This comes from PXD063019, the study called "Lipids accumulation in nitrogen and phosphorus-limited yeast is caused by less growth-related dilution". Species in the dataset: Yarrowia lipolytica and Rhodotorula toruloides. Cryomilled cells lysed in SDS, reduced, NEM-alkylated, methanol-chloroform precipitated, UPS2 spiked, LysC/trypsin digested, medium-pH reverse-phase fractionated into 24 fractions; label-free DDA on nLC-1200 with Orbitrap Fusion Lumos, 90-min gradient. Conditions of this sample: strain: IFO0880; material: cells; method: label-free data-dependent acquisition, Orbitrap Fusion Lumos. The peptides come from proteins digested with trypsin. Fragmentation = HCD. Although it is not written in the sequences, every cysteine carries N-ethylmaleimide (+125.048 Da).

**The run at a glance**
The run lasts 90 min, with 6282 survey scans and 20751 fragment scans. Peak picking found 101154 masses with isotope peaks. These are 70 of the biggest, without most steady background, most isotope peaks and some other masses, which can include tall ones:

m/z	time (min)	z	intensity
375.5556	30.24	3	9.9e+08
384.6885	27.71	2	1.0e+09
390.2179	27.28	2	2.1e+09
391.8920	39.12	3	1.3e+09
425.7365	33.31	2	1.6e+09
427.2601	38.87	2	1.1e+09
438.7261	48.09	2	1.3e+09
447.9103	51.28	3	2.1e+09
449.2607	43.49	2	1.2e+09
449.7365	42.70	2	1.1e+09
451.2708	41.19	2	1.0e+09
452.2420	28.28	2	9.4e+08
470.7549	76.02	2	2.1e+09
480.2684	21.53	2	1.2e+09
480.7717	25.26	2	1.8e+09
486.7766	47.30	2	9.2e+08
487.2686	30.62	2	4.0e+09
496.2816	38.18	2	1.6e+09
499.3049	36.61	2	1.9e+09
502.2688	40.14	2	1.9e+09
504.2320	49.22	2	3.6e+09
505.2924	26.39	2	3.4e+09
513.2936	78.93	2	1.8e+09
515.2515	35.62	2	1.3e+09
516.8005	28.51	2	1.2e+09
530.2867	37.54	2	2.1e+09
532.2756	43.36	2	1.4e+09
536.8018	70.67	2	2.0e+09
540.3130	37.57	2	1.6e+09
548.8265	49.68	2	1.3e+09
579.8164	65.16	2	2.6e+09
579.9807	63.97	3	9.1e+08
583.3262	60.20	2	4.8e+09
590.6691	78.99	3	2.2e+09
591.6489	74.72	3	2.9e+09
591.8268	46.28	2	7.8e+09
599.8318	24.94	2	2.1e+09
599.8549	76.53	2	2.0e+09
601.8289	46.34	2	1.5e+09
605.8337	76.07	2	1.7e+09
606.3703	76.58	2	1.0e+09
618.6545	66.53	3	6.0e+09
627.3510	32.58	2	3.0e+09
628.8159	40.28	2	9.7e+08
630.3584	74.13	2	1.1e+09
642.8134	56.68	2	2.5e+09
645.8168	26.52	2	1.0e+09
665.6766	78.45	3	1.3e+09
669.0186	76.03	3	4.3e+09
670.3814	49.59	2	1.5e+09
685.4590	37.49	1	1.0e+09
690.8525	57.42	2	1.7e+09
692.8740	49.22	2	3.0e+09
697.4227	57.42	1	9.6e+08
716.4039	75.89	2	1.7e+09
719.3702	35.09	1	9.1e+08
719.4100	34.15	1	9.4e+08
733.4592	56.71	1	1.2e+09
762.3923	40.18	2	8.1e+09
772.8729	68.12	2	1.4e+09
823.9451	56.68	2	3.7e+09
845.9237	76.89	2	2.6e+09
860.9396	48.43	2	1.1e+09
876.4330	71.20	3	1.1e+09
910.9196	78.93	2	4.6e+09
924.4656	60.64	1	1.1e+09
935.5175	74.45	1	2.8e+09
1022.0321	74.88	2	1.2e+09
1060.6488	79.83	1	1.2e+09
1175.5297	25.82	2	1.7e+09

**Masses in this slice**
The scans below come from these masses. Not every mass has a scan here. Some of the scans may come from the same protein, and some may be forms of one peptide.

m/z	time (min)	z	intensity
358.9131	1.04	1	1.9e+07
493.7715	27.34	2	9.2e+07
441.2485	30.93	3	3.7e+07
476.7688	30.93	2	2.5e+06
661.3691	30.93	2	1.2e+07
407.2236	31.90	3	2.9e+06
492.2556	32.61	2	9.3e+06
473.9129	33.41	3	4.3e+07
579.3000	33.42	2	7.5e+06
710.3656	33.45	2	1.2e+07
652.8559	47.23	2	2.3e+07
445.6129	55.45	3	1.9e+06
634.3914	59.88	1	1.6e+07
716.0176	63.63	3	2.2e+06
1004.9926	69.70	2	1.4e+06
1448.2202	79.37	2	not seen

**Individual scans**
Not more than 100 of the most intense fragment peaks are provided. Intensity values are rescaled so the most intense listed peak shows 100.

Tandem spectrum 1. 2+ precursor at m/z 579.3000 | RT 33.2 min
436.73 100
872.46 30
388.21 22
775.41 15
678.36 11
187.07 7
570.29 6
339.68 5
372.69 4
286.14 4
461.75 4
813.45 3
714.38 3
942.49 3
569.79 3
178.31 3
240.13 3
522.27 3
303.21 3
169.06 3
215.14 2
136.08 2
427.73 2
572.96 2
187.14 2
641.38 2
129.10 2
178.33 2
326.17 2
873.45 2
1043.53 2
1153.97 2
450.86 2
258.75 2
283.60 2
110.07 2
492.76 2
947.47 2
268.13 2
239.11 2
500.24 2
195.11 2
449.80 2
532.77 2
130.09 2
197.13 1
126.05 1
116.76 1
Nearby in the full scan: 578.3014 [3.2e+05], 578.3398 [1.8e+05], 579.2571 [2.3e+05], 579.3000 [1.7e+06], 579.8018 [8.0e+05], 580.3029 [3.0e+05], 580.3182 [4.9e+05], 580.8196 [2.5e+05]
Assignment: EGVPPPYDRK (near certain, 99%)
From: 60S ribosomal protein l16 (Rt10032_c16g5625, A0A511KMK3)
Explained peaks: y1-H2O (129.10), y1-NH3 (130.09), Imm-Y (136.08), b2-H2O (169.06), b2 (187.07), internal-PP (195.11), internal-VP (197.13), b3-H2O (268.13), b3 (286.14), y2 (303.21), y5++ (339.68), y6++ (388.21), y7++ (436.73), y5 (678.36), y6 (775.41), y7 (872.46)

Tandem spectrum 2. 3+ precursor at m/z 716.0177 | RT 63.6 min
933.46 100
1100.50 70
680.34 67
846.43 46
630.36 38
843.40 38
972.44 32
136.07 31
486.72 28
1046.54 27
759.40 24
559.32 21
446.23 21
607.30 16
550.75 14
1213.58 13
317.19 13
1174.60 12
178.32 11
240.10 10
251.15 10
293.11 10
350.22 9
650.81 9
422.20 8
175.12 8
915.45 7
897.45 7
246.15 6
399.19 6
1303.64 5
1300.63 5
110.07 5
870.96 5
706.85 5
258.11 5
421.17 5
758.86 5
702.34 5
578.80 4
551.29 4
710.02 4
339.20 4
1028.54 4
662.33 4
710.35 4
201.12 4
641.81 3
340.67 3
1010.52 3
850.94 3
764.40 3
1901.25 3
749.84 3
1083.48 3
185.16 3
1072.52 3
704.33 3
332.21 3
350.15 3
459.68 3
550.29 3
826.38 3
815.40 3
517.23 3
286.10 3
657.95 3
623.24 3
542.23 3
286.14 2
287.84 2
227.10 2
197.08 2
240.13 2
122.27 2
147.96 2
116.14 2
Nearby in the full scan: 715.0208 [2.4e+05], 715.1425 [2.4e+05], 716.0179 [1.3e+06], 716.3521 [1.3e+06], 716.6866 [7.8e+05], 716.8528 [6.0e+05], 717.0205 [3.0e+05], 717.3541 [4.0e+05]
Assignment: HLVSNEYEQLSSEALEAAR (near certain, 99%)
From: Uncharacterized protein (FGENESH: predicted gene_2.205, A0A0K3C9G5)
Explained peaks: Imm-H (110.07), Imm-Y (136.07), y1 (175.12), internal-LS (201.12), internal-EQ-H2O (240.10), y2 (246.15), b2 (251.15), internal-EQ (258.11), internal-EY (293.11), y3 (317.19), b3-H2O (332.21), b6++ (340.67), b3 (350.22), internal-YEQ (421.17), b7++ (422.20), y4 (446.23), b8++ (486.72), b9++ (550.75), b5 (551.29), y5 (559.32), y11-H2O++ (578.80), b10++ (607.30), y6 (630.36), b11-H2O++ (641.81), b11++ (650.81), b6 (680.34), prec-NH3+++ (710.35), b13-H2O++ (749.84), y7 (759.40), a7 (815.40), b7 (843.40), y8 (846.43), y9-H2O (915.45), y9 (933.46), b8 (972.44), y10-H2O (1028.54), y10 (1046.54), b9-NH3 (1083.48), b9 (1100.50), y11 (1174.60), b10 (1213.58), y12 (1303.64)

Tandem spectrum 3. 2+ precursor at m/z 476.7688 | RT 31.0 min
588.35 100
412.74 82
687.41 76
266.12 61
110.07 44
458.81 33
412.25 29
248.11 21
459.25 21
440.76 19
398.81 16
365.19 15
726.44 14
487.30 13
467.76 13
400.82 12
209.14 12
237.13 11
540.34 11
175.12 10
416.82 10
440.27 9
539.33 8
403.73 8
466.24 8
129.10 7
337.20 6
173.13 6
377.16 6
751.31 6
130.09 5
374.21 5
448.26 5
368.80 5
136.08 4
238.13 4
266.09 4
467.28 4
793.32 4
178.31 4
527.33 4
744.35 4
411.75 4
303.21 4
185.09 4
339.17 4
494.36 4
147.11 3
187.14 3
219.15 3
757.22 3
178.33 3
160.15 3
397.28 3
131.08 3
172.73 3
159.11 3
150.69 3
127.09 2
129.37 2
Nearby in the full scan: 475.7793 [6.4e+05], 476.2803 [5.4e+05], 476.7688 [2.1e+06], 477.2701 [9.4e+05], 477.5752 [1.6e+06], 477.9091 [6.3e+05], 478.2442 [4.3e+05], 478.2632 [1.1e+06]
Assignment: GAHVTIQAR (near certain, 99%)
From: FGENESH: predicted gene_2.196 protein (FGENESH: predicted gene_2.196, A0A0K3CDA8)
Explained peaks: Imm-H (110.07), y1 (175.12), internal-HV-CO (209.14), internal-HV (237.13), a3 (238.13), b3-H2O (248.11), b3 (266.12), a4 (337.20), b4 (365.19), y3 (374.21), y7-H2O++ (403.73), y7++ (412.74), y8++ (448.26), b5 (466.24), prec-H2O++ (467.76), y4 (487.30), y5 (588.35), y6 (687.41)

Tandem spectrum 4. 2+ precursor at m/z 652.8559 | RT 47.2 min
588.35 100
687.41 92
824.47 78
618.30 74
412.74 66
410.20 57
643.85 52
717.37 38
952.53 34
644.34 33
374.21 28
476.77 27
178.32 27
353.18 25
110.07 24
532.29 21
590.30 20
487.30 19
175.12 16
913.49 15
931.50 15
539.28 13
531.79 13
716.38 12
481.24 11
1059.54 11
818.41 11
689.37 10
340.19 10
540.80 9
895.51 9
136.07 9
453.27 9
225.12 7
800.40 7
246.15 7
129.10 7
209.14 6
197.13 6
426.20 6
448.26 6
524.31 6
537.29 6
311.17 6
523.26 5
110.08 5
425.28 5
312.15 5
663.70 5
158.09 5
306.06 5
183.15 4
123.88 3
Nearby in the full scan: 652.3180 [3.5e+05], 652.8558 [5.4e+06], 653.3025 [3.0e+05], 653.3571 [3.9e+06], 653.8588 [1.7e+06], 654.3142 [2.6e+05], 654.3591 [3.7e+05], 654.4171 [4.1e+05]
Compared with scan 3, this peptide measures about 352.17 Da heavier. Shared peaks include scan 3's y1, y3, y4, y5, y6, y7++ and y8++. Shifted by that mass: that scan's b3 to 618.30 (b6 here), b4 to 717.37 (b7 here), b5 to 818.41 (b8 here).
Assignment: (-17.03)-QLQGAHVTIQAR (near certain, 99%)
From: FGENESH: predicted gene_2.196 protein (FGENESH: predicted gene_2.196, A0A0K3CDA8)
Explained peaks: Imm-H (110.07), y1-NH3 (158.09), y1 (175.12), a2 (197.13), b2 (225.12), y2 (246.15), b3 (353.18), y3 (374.21), b4 (410.20), y7++ (412.74), y8++ (448.26), y9++ (476.77), b5 (481.24), y4 (487.30), y10-H2O++ (531.79), y10-NH3++ (532.29), y10++ (540.80), y5 (588.35), a6 (590.30), b6 (618.30), prec-H2O++ (643.85), prec-NH3++ (644.34), y6 (687.41), a7 (689.37), b7 (717.37), b8-H2O (800.40), b8 (818.41), y7 (824.47), y8 (895.51), b9-H2O (913.49), b9 (931.50), y9 (952.53)

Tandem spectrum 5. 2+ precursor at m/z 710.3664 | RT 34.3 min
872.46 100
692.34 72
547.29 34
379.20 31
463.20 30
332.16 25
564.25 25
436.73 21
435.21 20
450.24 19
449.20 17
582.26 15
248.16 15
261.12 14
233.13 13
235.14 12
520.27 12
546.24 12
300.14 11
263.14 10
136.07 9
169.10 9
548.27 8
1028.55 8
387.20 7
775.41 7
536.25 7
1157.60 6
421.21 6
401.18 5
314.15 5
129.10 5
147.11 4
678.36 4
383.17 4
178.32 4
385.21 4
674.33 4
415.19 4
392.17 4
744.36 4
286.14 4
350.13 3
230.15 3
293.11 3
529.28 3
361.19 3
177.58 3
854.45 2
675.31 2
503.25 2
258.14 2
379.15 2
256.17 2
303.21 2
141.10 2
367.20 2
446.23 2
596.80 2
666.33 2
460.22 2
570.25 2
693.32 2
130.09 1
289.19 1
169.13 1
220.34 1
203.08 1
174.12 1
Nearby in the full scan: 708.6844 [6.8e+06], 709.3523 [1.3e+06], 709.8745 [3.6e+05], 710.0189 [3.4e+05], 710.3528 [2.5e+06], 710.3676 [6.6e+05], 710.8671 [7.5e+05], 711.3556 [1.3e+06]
Compared with scan 1, this peptide measures about 262.13 Da heavier. The two peak together, so the shorter may have broken off the longer in the ion source. Shared peaks include that scan's y2, y5, y6, y7 and y7++. Moved by the same mass: scan 1's b2 to 449.20 (b4 here), b3 to 548.27 (b5 here).
Assignment: VYEGVPPPYDRK (near certain, 99%)
From: 60S ribosomal protein l16 (Rt10032_c16g5625, A0A511KMK3)
Explained peaks: y1-H2O (129.10), y1-NH3 (130.09), Imm-Y (136.07), y1 (147.11), a2 (235.14), b2 (263.14), internal-EGV (286.14), y2 (303.21), internal-YEG (350.13), y6-H2O++ (379.20), b3 (392.17), a4 (421.21), y7++ (436.73), b4 (449.20), a5 (520.27), b5 (548.27), internal-PPPYD (570.25), y5 (678.36), y6 (775.41), y7-H2O (854.45), y7 (872.46), y9 (1028.55), y10 (1157.60)

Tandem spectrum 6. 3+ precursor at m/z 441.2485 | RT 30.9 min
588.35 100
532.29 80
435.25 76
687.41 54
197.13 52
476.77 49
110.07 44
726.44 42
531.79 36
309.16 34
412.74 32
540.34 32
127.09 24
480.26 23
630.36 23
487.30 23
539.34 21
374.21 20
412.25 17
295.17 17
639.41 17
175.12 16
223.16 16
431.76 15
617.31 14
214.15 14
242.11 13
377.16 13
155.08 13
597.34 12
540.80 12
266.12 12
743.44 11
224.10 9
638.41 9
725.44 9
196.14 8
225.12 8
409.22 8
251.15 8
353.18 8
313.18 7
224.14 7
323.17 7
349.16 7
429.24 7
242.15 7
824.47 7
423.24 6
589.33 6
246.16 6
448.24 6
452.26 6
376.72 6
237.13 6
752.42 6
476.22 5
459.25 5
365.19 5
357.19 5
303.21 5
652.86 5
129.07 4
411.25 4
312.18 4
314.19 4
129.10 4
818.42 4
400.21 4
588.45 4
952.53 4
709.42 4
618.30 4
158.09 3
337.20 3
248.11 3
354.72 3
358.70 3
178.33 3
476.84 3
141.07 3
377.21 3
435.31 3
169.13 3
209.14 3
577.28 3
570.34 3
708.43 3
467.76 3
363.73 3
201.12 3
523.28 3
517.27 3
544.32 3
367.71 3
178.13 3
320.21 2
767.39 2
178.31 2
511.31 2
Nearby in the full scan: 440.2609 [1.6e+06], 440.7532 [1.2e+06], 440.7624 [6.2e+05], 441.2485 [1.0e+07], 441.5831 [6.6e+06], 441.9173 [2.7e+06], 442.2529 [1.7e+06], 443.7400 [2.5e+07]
Against scan 4, this peptide measures about 17.03 Da heavier. The peaks in common include that scan's y4, y5, y6, y7, y7++, y9, y9++ and y10++. Shifted by that mass: that scan's b2 to 242.15.
Assignment: QLQGAHVTIQAR (near certain, 99%)
From: FGENESH: predicted gene_2.196 protein (FGENESH: predicted gene_2.196, A0A0K3CDA8)
Explained peaks: Imm-H (110.07), internal-GA (129.07), y1-NH3 (158.09), y1 (175.12), internal-VT (201.12), internal-HV-CO (209.14), a2 (214.15), b2-H2O (224.14), b2-NH3 (225.12), internal-HV (237.13), b2 (242.15), y2 (246.16), internal-GAH (266.12), b6-H2O++ (309.16), internal-IQA (313.18), b3-NH3 (353.18), y3-NH3 (357.19), b7-H2O++ (358.70), internal-GAHV (365.19), y3 (374.21), b4-H2O (409.22), y7++ (412.74), prec-H2O+++ (435.25), y9-H2O++ (467.76), y9++ (476.77), b5-H2O (480.26), y4 (487.30), y10-H2O++ (531.79), y10-NH3++ (532.29), y10++ (540.80), y5-H2O (570.34), y5 (588.35), y11++ (597.34), b6-H2O (617.31), b6-NH3 (618.30), y6 (687.41), b8-NH3 (818.42), y7 (824.47), y9 (952.53)

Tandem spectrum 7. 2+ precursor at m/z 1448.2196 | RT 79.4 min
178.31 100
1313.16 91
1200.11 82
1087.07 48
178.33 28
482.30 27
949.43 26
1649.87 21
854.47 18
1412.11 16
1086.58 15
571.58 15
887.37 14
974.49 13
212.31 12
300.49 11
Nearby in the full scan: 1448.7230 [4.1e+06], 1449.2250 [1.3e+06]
Assignment: AAEPEPEPQPEAPTEAVANLSLGDLPPR (toss-up, 60%); alternatively other (toss-up, 40%)
From: FGENESH: predicted gene_2.196 protein (FGENESH: predicted gene_2.196, A0A0K3CDA8), if the peptide is right
Explained peaks: y4 (482.30), y8 (854.47), b9 (949.43), y16 (1649.87)

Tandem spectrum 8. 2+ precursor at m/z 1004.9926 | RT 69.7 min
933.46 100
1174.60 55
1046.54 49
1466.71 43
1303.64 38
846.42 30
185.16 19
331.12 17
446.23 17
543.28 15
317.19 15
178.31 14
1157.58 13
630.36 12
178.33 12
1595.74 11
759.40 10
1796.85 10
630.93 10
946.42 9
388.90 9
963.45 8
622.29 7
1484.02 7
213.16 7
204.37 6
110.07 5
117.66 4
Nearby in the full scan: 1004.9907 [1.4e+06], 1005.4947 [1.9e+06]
Compared with scan 2, this peptide measures about 137.06 Da lighter. Recurring here: that scan's y4, y6, y7, y8, y9, y10, y11 and y12. Moved by the same mass: that scan's b3 to 213.16 (b2 here), b6 to 543.28 (b5 here), b9 to 963.45 (b8 here).
Assignment: LVSNEYEQLSSEALEAAR (near certain, 99%)
From: Uncharacterized protein (FGENESH: predicted gene_2.205, A0A0K3C9G5)
Explained peaks: a2 (185.16), b2 (213.16), y3 (317.19), internal-SNE (331.12), y4 (446.23), b5 (543.28), y6 (630.36), y7 (759.40), y8 (846.42), y9 (933.46), b8-NH3 (946.42), b8 (963.45), y10 (1046.54), y11-NH3 (1157.58), y11 (1174.60), y12 (1303.64), y13 (1466.71), y14 (1595.74), y16 (1796.85)

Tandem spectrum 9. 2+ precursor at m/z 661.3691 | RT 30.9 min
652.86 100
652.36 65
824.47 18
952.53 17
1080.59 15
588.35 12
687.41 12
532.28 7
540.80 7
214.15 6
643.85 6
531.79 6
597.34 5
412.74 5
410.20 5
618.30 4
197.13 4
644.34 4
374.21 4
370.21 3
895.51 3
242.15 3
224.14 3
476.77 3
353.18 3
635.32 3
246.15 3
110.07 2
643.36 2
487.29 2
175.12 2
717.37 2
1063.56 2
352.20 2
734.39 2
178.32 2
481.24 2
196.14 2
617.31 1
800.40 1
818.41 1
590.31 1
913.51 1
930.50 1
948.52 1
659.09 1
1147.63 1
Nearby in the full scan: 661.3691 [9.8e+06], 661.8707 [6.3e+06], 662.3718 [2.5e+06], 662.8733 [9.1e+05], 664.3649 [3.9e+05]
The same neutral mass as scan 6, in a different charge state and at about the same time. Recurring here: scan 6's y5, y6, y7, y7++, y9, y9++, y10++ and y11++.
Assignment: QLQGAHVTIQAR (near certain, 99%)
From: FGENESH: predicted gene_2.196 protein (FGENESH: predicted gene_2.196, A0A0K3CDA8)
Explained peaks: Imm-H (110.07), y1 (175.12), a2 (214.15), b2-H2O (224.14), b2 (242.15), y2 (246.15), b3-H2O (352.20), b3-NH3 (353.18), b3 (370.21), y3 (374.21), b4-NH3 (410.20), y7++ (412.74), y9++ (476.77), b5-NH3 (481.24), y4 (487.29), y10-H2O++ (531.79), y10-NH3++ (532.28), y10++ (540.80), y5 (588.35), y11++ (597.34), b6-H2O (617.31), b6-NH3 (618.30), b6 (635.32), prec-H2O++ (652.36), prec-NH3++ (652.86), y6 (687.41), b7-NH3 (717.37), b7 (734.39), b8-NH3 (818.41), y7 (824.47), y8 (895.51), b9 (948.52), y9 (952.53), y10-NH3 (1063.56), y10 (1080.59), b11 (1147.63)

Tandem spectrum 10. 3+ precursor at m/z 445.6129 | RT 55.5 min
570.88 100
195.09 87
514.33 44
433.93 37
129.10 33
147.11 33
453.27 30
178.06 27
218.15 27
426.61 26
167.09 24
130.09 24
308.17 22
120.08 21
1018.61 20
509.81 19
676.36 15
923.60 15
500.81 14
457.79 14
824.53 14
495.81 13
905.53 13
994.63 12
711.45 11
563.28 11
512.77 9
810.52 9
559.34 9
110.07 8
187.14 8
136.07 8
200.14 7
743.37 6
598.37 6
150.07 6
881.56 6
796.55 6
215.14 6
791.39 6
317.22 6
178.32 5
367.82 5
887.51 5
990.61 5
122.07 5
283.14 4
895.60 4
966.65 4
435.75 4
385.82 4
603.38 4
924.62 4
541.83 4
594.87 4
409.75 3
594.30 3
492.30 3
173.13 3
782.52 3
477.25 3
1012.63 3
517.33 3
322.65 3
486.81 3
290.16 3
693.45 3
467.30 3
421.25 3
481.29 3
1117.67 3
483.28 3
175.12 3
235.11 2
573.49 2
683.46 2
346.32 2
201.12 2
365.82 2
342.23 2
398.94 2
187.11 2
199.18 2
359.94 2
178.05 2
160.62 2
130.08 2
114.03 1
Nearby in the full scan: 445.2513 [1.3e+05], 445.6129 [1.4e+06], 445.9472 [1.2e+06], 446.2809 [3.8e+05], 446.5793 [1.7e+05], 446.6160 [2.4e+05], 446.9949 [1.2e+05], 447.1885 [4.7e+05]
Assignment: GHLLGRLASIVAK (near certain, 99%)
From: 60S ribosomal protein l16 (Rt10032_c16g5625, A0A511KMK3)
Explained peaks: Imm-H (110.07), y1-H2O (129.10), y1-NH3 (130.09), y1 (147.11), a2 (167.09), b2 (195.09), y2-H2O (200.14), y2-NH3 (201.12), y2 (218.15), b3-H2O (290.16), b3 (308.17), y3 (317.22), b8++ (409.75), b4 (421.25), y12+++ (426.61), b9++ (453.27), y9++ (457.79), b10-H2O++ (500.81), b10++ (509.81), y10++ (514.33), y5 (517.33), b11++ (559.34), y11++ (570.88), b12++ (594.87), b9 (905.53), a10 (990.61), b10 (1018.61), b11 (1117.67)

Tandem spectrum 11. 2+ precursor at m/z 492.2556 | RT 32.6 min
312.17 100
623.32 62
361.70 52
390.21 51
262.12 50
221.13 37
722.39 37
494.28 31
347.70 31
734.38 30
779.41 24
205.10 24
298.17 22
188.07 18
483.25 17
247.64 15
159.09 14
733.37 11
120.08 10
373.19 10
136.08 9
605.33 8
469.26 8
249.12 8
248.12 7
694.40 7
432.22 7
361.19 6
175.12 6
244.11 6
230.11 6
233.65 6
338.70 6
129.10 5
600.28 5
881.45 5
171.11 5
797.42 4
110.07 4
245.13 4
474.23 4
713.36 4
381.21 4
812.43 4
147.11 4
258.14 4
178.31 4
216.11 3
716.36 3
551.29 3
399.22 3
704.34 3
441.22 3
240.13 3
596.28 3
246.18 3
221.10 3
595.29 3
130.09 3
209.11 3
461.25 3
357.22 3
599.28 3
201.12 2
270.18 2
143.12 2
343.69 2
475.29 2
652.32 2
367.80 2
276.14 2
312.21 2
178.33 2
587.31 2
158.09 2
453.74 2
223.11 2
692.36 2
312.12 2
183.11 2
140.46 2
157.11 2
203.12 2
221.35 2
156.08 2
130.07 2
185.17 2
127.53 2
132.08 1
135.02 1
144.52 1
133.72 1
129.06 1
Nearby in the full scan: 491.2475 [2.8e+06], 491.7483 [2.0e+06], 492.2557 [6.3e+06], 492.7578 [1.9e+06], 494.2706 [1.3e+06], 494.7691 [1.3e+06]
Assignment: RLSHEVGW (very likely, 95%)
From: 60S ribosomal protein l16 (Rt10032_c16g5625, A0A511KMK3)
Explained peaks: Imm-H (110.07), Imm-W (159.09), internal-LS-H2O (183.11), internal-LS (201.12), y1 (205.10), y2-H2O (244.11), b4++ (247.64), y2 (262.12), b5++ (312.17), b3 (357.22), y3 (361.19), b6++ (361.70), b7-H2O++ (381.21), b7++ (390.21), prec-H2O++ (483.25), b4 (494.28), b5 (623.32), a6 (694.40), b6 (722.39), b7 (779.41)

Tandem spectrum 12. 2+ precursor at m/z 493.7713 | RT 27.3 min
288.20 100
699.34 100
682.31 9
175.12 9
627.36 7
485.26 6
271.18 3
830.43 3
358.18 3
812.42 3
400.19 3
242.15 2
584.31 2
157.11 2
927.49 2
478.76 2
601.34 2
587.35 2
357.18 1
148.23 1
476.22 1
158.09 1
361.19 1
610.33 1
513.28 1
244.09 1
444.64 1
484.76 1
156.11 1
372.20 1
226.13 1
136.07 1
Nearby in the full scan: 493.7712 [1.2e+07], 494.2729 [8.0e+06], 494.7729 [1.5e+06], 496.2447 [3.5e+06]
Assignment: RNELADIR (near certain, 99%)
From: FGENESH: predicted gene_2.196 protein (FGENESH: predicted gene_2.196, A0A0K3CDA8)
Explained peaks: y1-H2O (157.11), y1-NH3 (158.09), y1 (175.12), internal-NE (244.09), y2-NH3 (271.18), y2 (288.20), internal-NEL (357.18), a3 (372.20), b3 (400.19), prec-H2O++ (484.76), prec-NH3++ (485.26), b4 (513.28), b5 (584.31), y5 (587.35), b6-NH3 (682.31), b6 (699.34), b7 (812.42), y7 (830.43)

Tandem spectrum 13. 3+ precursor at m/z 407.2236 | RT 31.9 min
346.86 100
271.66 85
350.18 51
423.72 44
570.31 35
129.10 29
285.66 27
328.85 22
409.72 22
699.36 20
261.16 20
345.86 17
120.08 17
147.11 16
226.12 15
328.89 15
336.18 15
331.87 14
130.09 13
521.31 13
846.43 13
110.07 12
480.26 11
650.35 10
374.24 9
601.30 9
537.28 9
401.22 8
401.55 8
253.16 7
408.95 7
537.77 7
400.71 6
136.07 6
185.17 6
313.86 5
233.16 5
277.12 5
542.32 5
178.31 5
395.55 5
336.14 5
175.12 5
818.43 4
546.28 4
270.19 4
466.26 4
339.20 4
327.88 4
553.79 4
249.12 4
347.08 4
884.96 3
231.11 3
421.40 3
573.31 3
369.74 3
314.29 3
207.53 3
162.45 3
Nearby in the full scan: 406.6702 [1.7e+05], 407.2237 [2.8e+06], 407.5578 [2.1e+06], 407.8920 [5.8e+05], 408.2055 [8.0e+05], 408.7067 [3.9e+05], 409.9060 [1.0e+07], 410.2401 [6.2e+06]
Assignment: LRYHEFLNK (near certain, 99%)
From: 60S ribosomal protein l16 (Rt10032_c16g5625, A0A511KMK3)
Explained peaks: Imm-H (110.07), Imm-F (120.08), y1-H2O (129.10), y1-NH3 (130.09), Imm-Y (136.07), y1 (147.11), internal-EF-CO (249.12), b2-NH3 (253.16), y2 (261.16), b2 (270.19), internal-EF (277.12), b4++ (285.66), b5++ (350.18), y3 (374.24), prec-H2O+++ (401.22), prec-NH3+++ (401.55), b6++ (423.72), b7++ (480.26), y4 (521.31), b8++ (537.28), a4 (542.32), y8++ (553.79), b4 (570.31), y5 (650.35), b5 (699.36), a6 (818.43), b6 (846.43)

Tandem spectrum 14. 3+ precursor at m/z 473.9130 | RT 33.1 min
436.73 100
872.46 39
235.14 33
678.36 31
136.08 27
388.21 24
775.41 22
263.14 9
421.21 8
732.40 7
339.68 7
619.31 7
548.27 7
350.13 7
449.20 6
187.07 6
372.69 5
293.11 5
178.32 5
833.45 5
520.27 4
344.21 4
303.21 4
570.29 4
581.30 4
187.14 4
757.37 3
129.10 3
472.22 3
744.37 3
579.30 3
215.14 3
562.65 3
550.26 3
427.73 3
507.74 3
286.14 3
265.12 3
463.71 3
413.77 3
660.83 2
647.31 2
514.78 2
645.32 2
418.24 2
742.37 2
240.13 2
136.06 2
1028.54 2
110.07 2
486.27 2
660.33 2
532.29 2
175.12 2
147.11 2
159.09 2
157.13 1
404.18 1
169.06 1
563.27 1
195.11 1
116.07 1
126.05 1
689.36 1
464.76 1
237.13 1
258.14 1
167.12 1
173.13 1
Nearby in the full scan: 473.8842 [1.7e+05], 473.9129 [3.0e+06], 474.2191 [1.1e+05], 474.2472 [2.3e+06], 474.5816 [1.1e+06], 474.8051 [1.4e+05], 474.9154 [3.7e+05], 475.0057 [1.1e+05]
The same neutral mass as scan 5, in a different charge state. The peaks in common include scan 5's b5, y1, y2, y5, y6, y7, y7++ and y9.
Assignment: VYEGVPPPYDRK (near certain, 99%)
From: 60S ribosomal protein l16 (Rt10032_c16g5625, A0A511KMK3)
Explained peaks: y1-H2O (129.10), Imm-Y (136.08), y1 (147.11), internal-PP-CO (167.12), internal-EG-H2O (169.06), internal-EG (187.07), internal-PP (195.11), a2 (235.14), b2 (263.14), internal-YE-CO (265.12), internal-EGV (286.14), internal-YE (293.11), y2 (303.21), y5++ (339.68), internal-YEG (350.13), y6++ (388.21), y3 (418.24), a4 (421.21), y7-H2O++ (427.73), y7++ (436.73), b4 (449.20), y8++ (486.27), y9++ (514.78), a5 (520.27), b5 (548.27), y10-H2O++ (570.29), y10++ (579.30), y4 (581.30), b6 (645.32), y11++ (660.83), y5 (678.36), y6 (775.41), y7 (872.46), y9 (1028.54)

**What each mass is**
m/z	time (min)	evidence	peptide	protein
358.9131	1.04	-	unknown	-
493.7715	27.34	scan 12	RNELADIR	FGENESH: predicted gene_2.196 protein (A0A0K3CDA8)
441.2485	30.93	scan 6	QLQGAHVTIQAR	FGENESH: predicted gene_2.196 protein (A0A0K3CDA8)
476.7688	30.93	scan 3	GAHVTIQAR	FGENESH: predicted gene_2.196 protein (A0A0K3CDA8)
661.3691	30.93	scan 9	QLQGAHVTIQAR	FGENESH: predicted gene_2.196 protein (A0A0K3CDA8)
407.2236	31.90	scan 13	LRYHEFLNK	60S ribosomal protein l16 (A0A511KMK3)
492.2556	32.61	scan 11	RLSHEVGW	60S ribosomal protein l16 (A0A511KMK3)
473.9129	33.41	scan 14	VYEGVPPPYDRK	60S ribosomal protein l16 (A0A511KMK3)
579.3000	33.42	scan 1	EGVPPPYDRK	60S ribosomal protein l16 (A0A511KMK3)
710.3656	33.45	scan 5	VYEGVPPPYDRK	60S ribosomal protein l16 (A0A511KMK3)
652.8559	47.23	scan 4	(-17.03)-QLQGAHVTIQAR	FGENESH: predicted gene_2.196 protein (A0A0K3CDA8)
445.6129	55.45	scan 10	GHLLGRLASIVAK	60S ribosomal protein l16 (A0A511KMK3)
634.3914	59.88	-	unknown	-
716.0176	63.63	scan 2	HLVSNEYEQLSSEALEAAR	Uncharacterized protein (A0A0K3C9G5)
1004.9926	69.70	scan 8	LVSNEYEQLSSEALEAAR	Uncharacterized protein (A0A0K3C9G5)
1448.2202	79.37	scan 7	AAEPEPEPQPEAPTEAVANLSLGDLPPR (uncertain)	FGENESH: predicted gene_2.196 protein (A0A0K3CDA8), if the peptide is right

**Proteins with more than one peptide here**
- Scans 1, 5, 10, 11, 13 and 14: 5 peptides of 60S ribosomal protein l16 (Rt10032_c16g5625, A0A511KMK3). These scans cover residues 21-33, 71-79, 124-135 and 160-167 of its 220 residues.
- Scans 2 and 8: 2 peptides of Uncharacterized protein (FGENESH: predicted gene_2.205, A0A0K3C9G5). These scans cover residues 54-72 of its 219 residues.
- Scans 3, 4, 6, 9 and 12: 3 peptides of FGENESH: predicted gene_2.196 protein (FGENESH: predicted gene_2.196, A0A0K3CDA8). These scans cover residues 141-152 and 222-229 of its 1656 residues. Scan 7 may belong here too.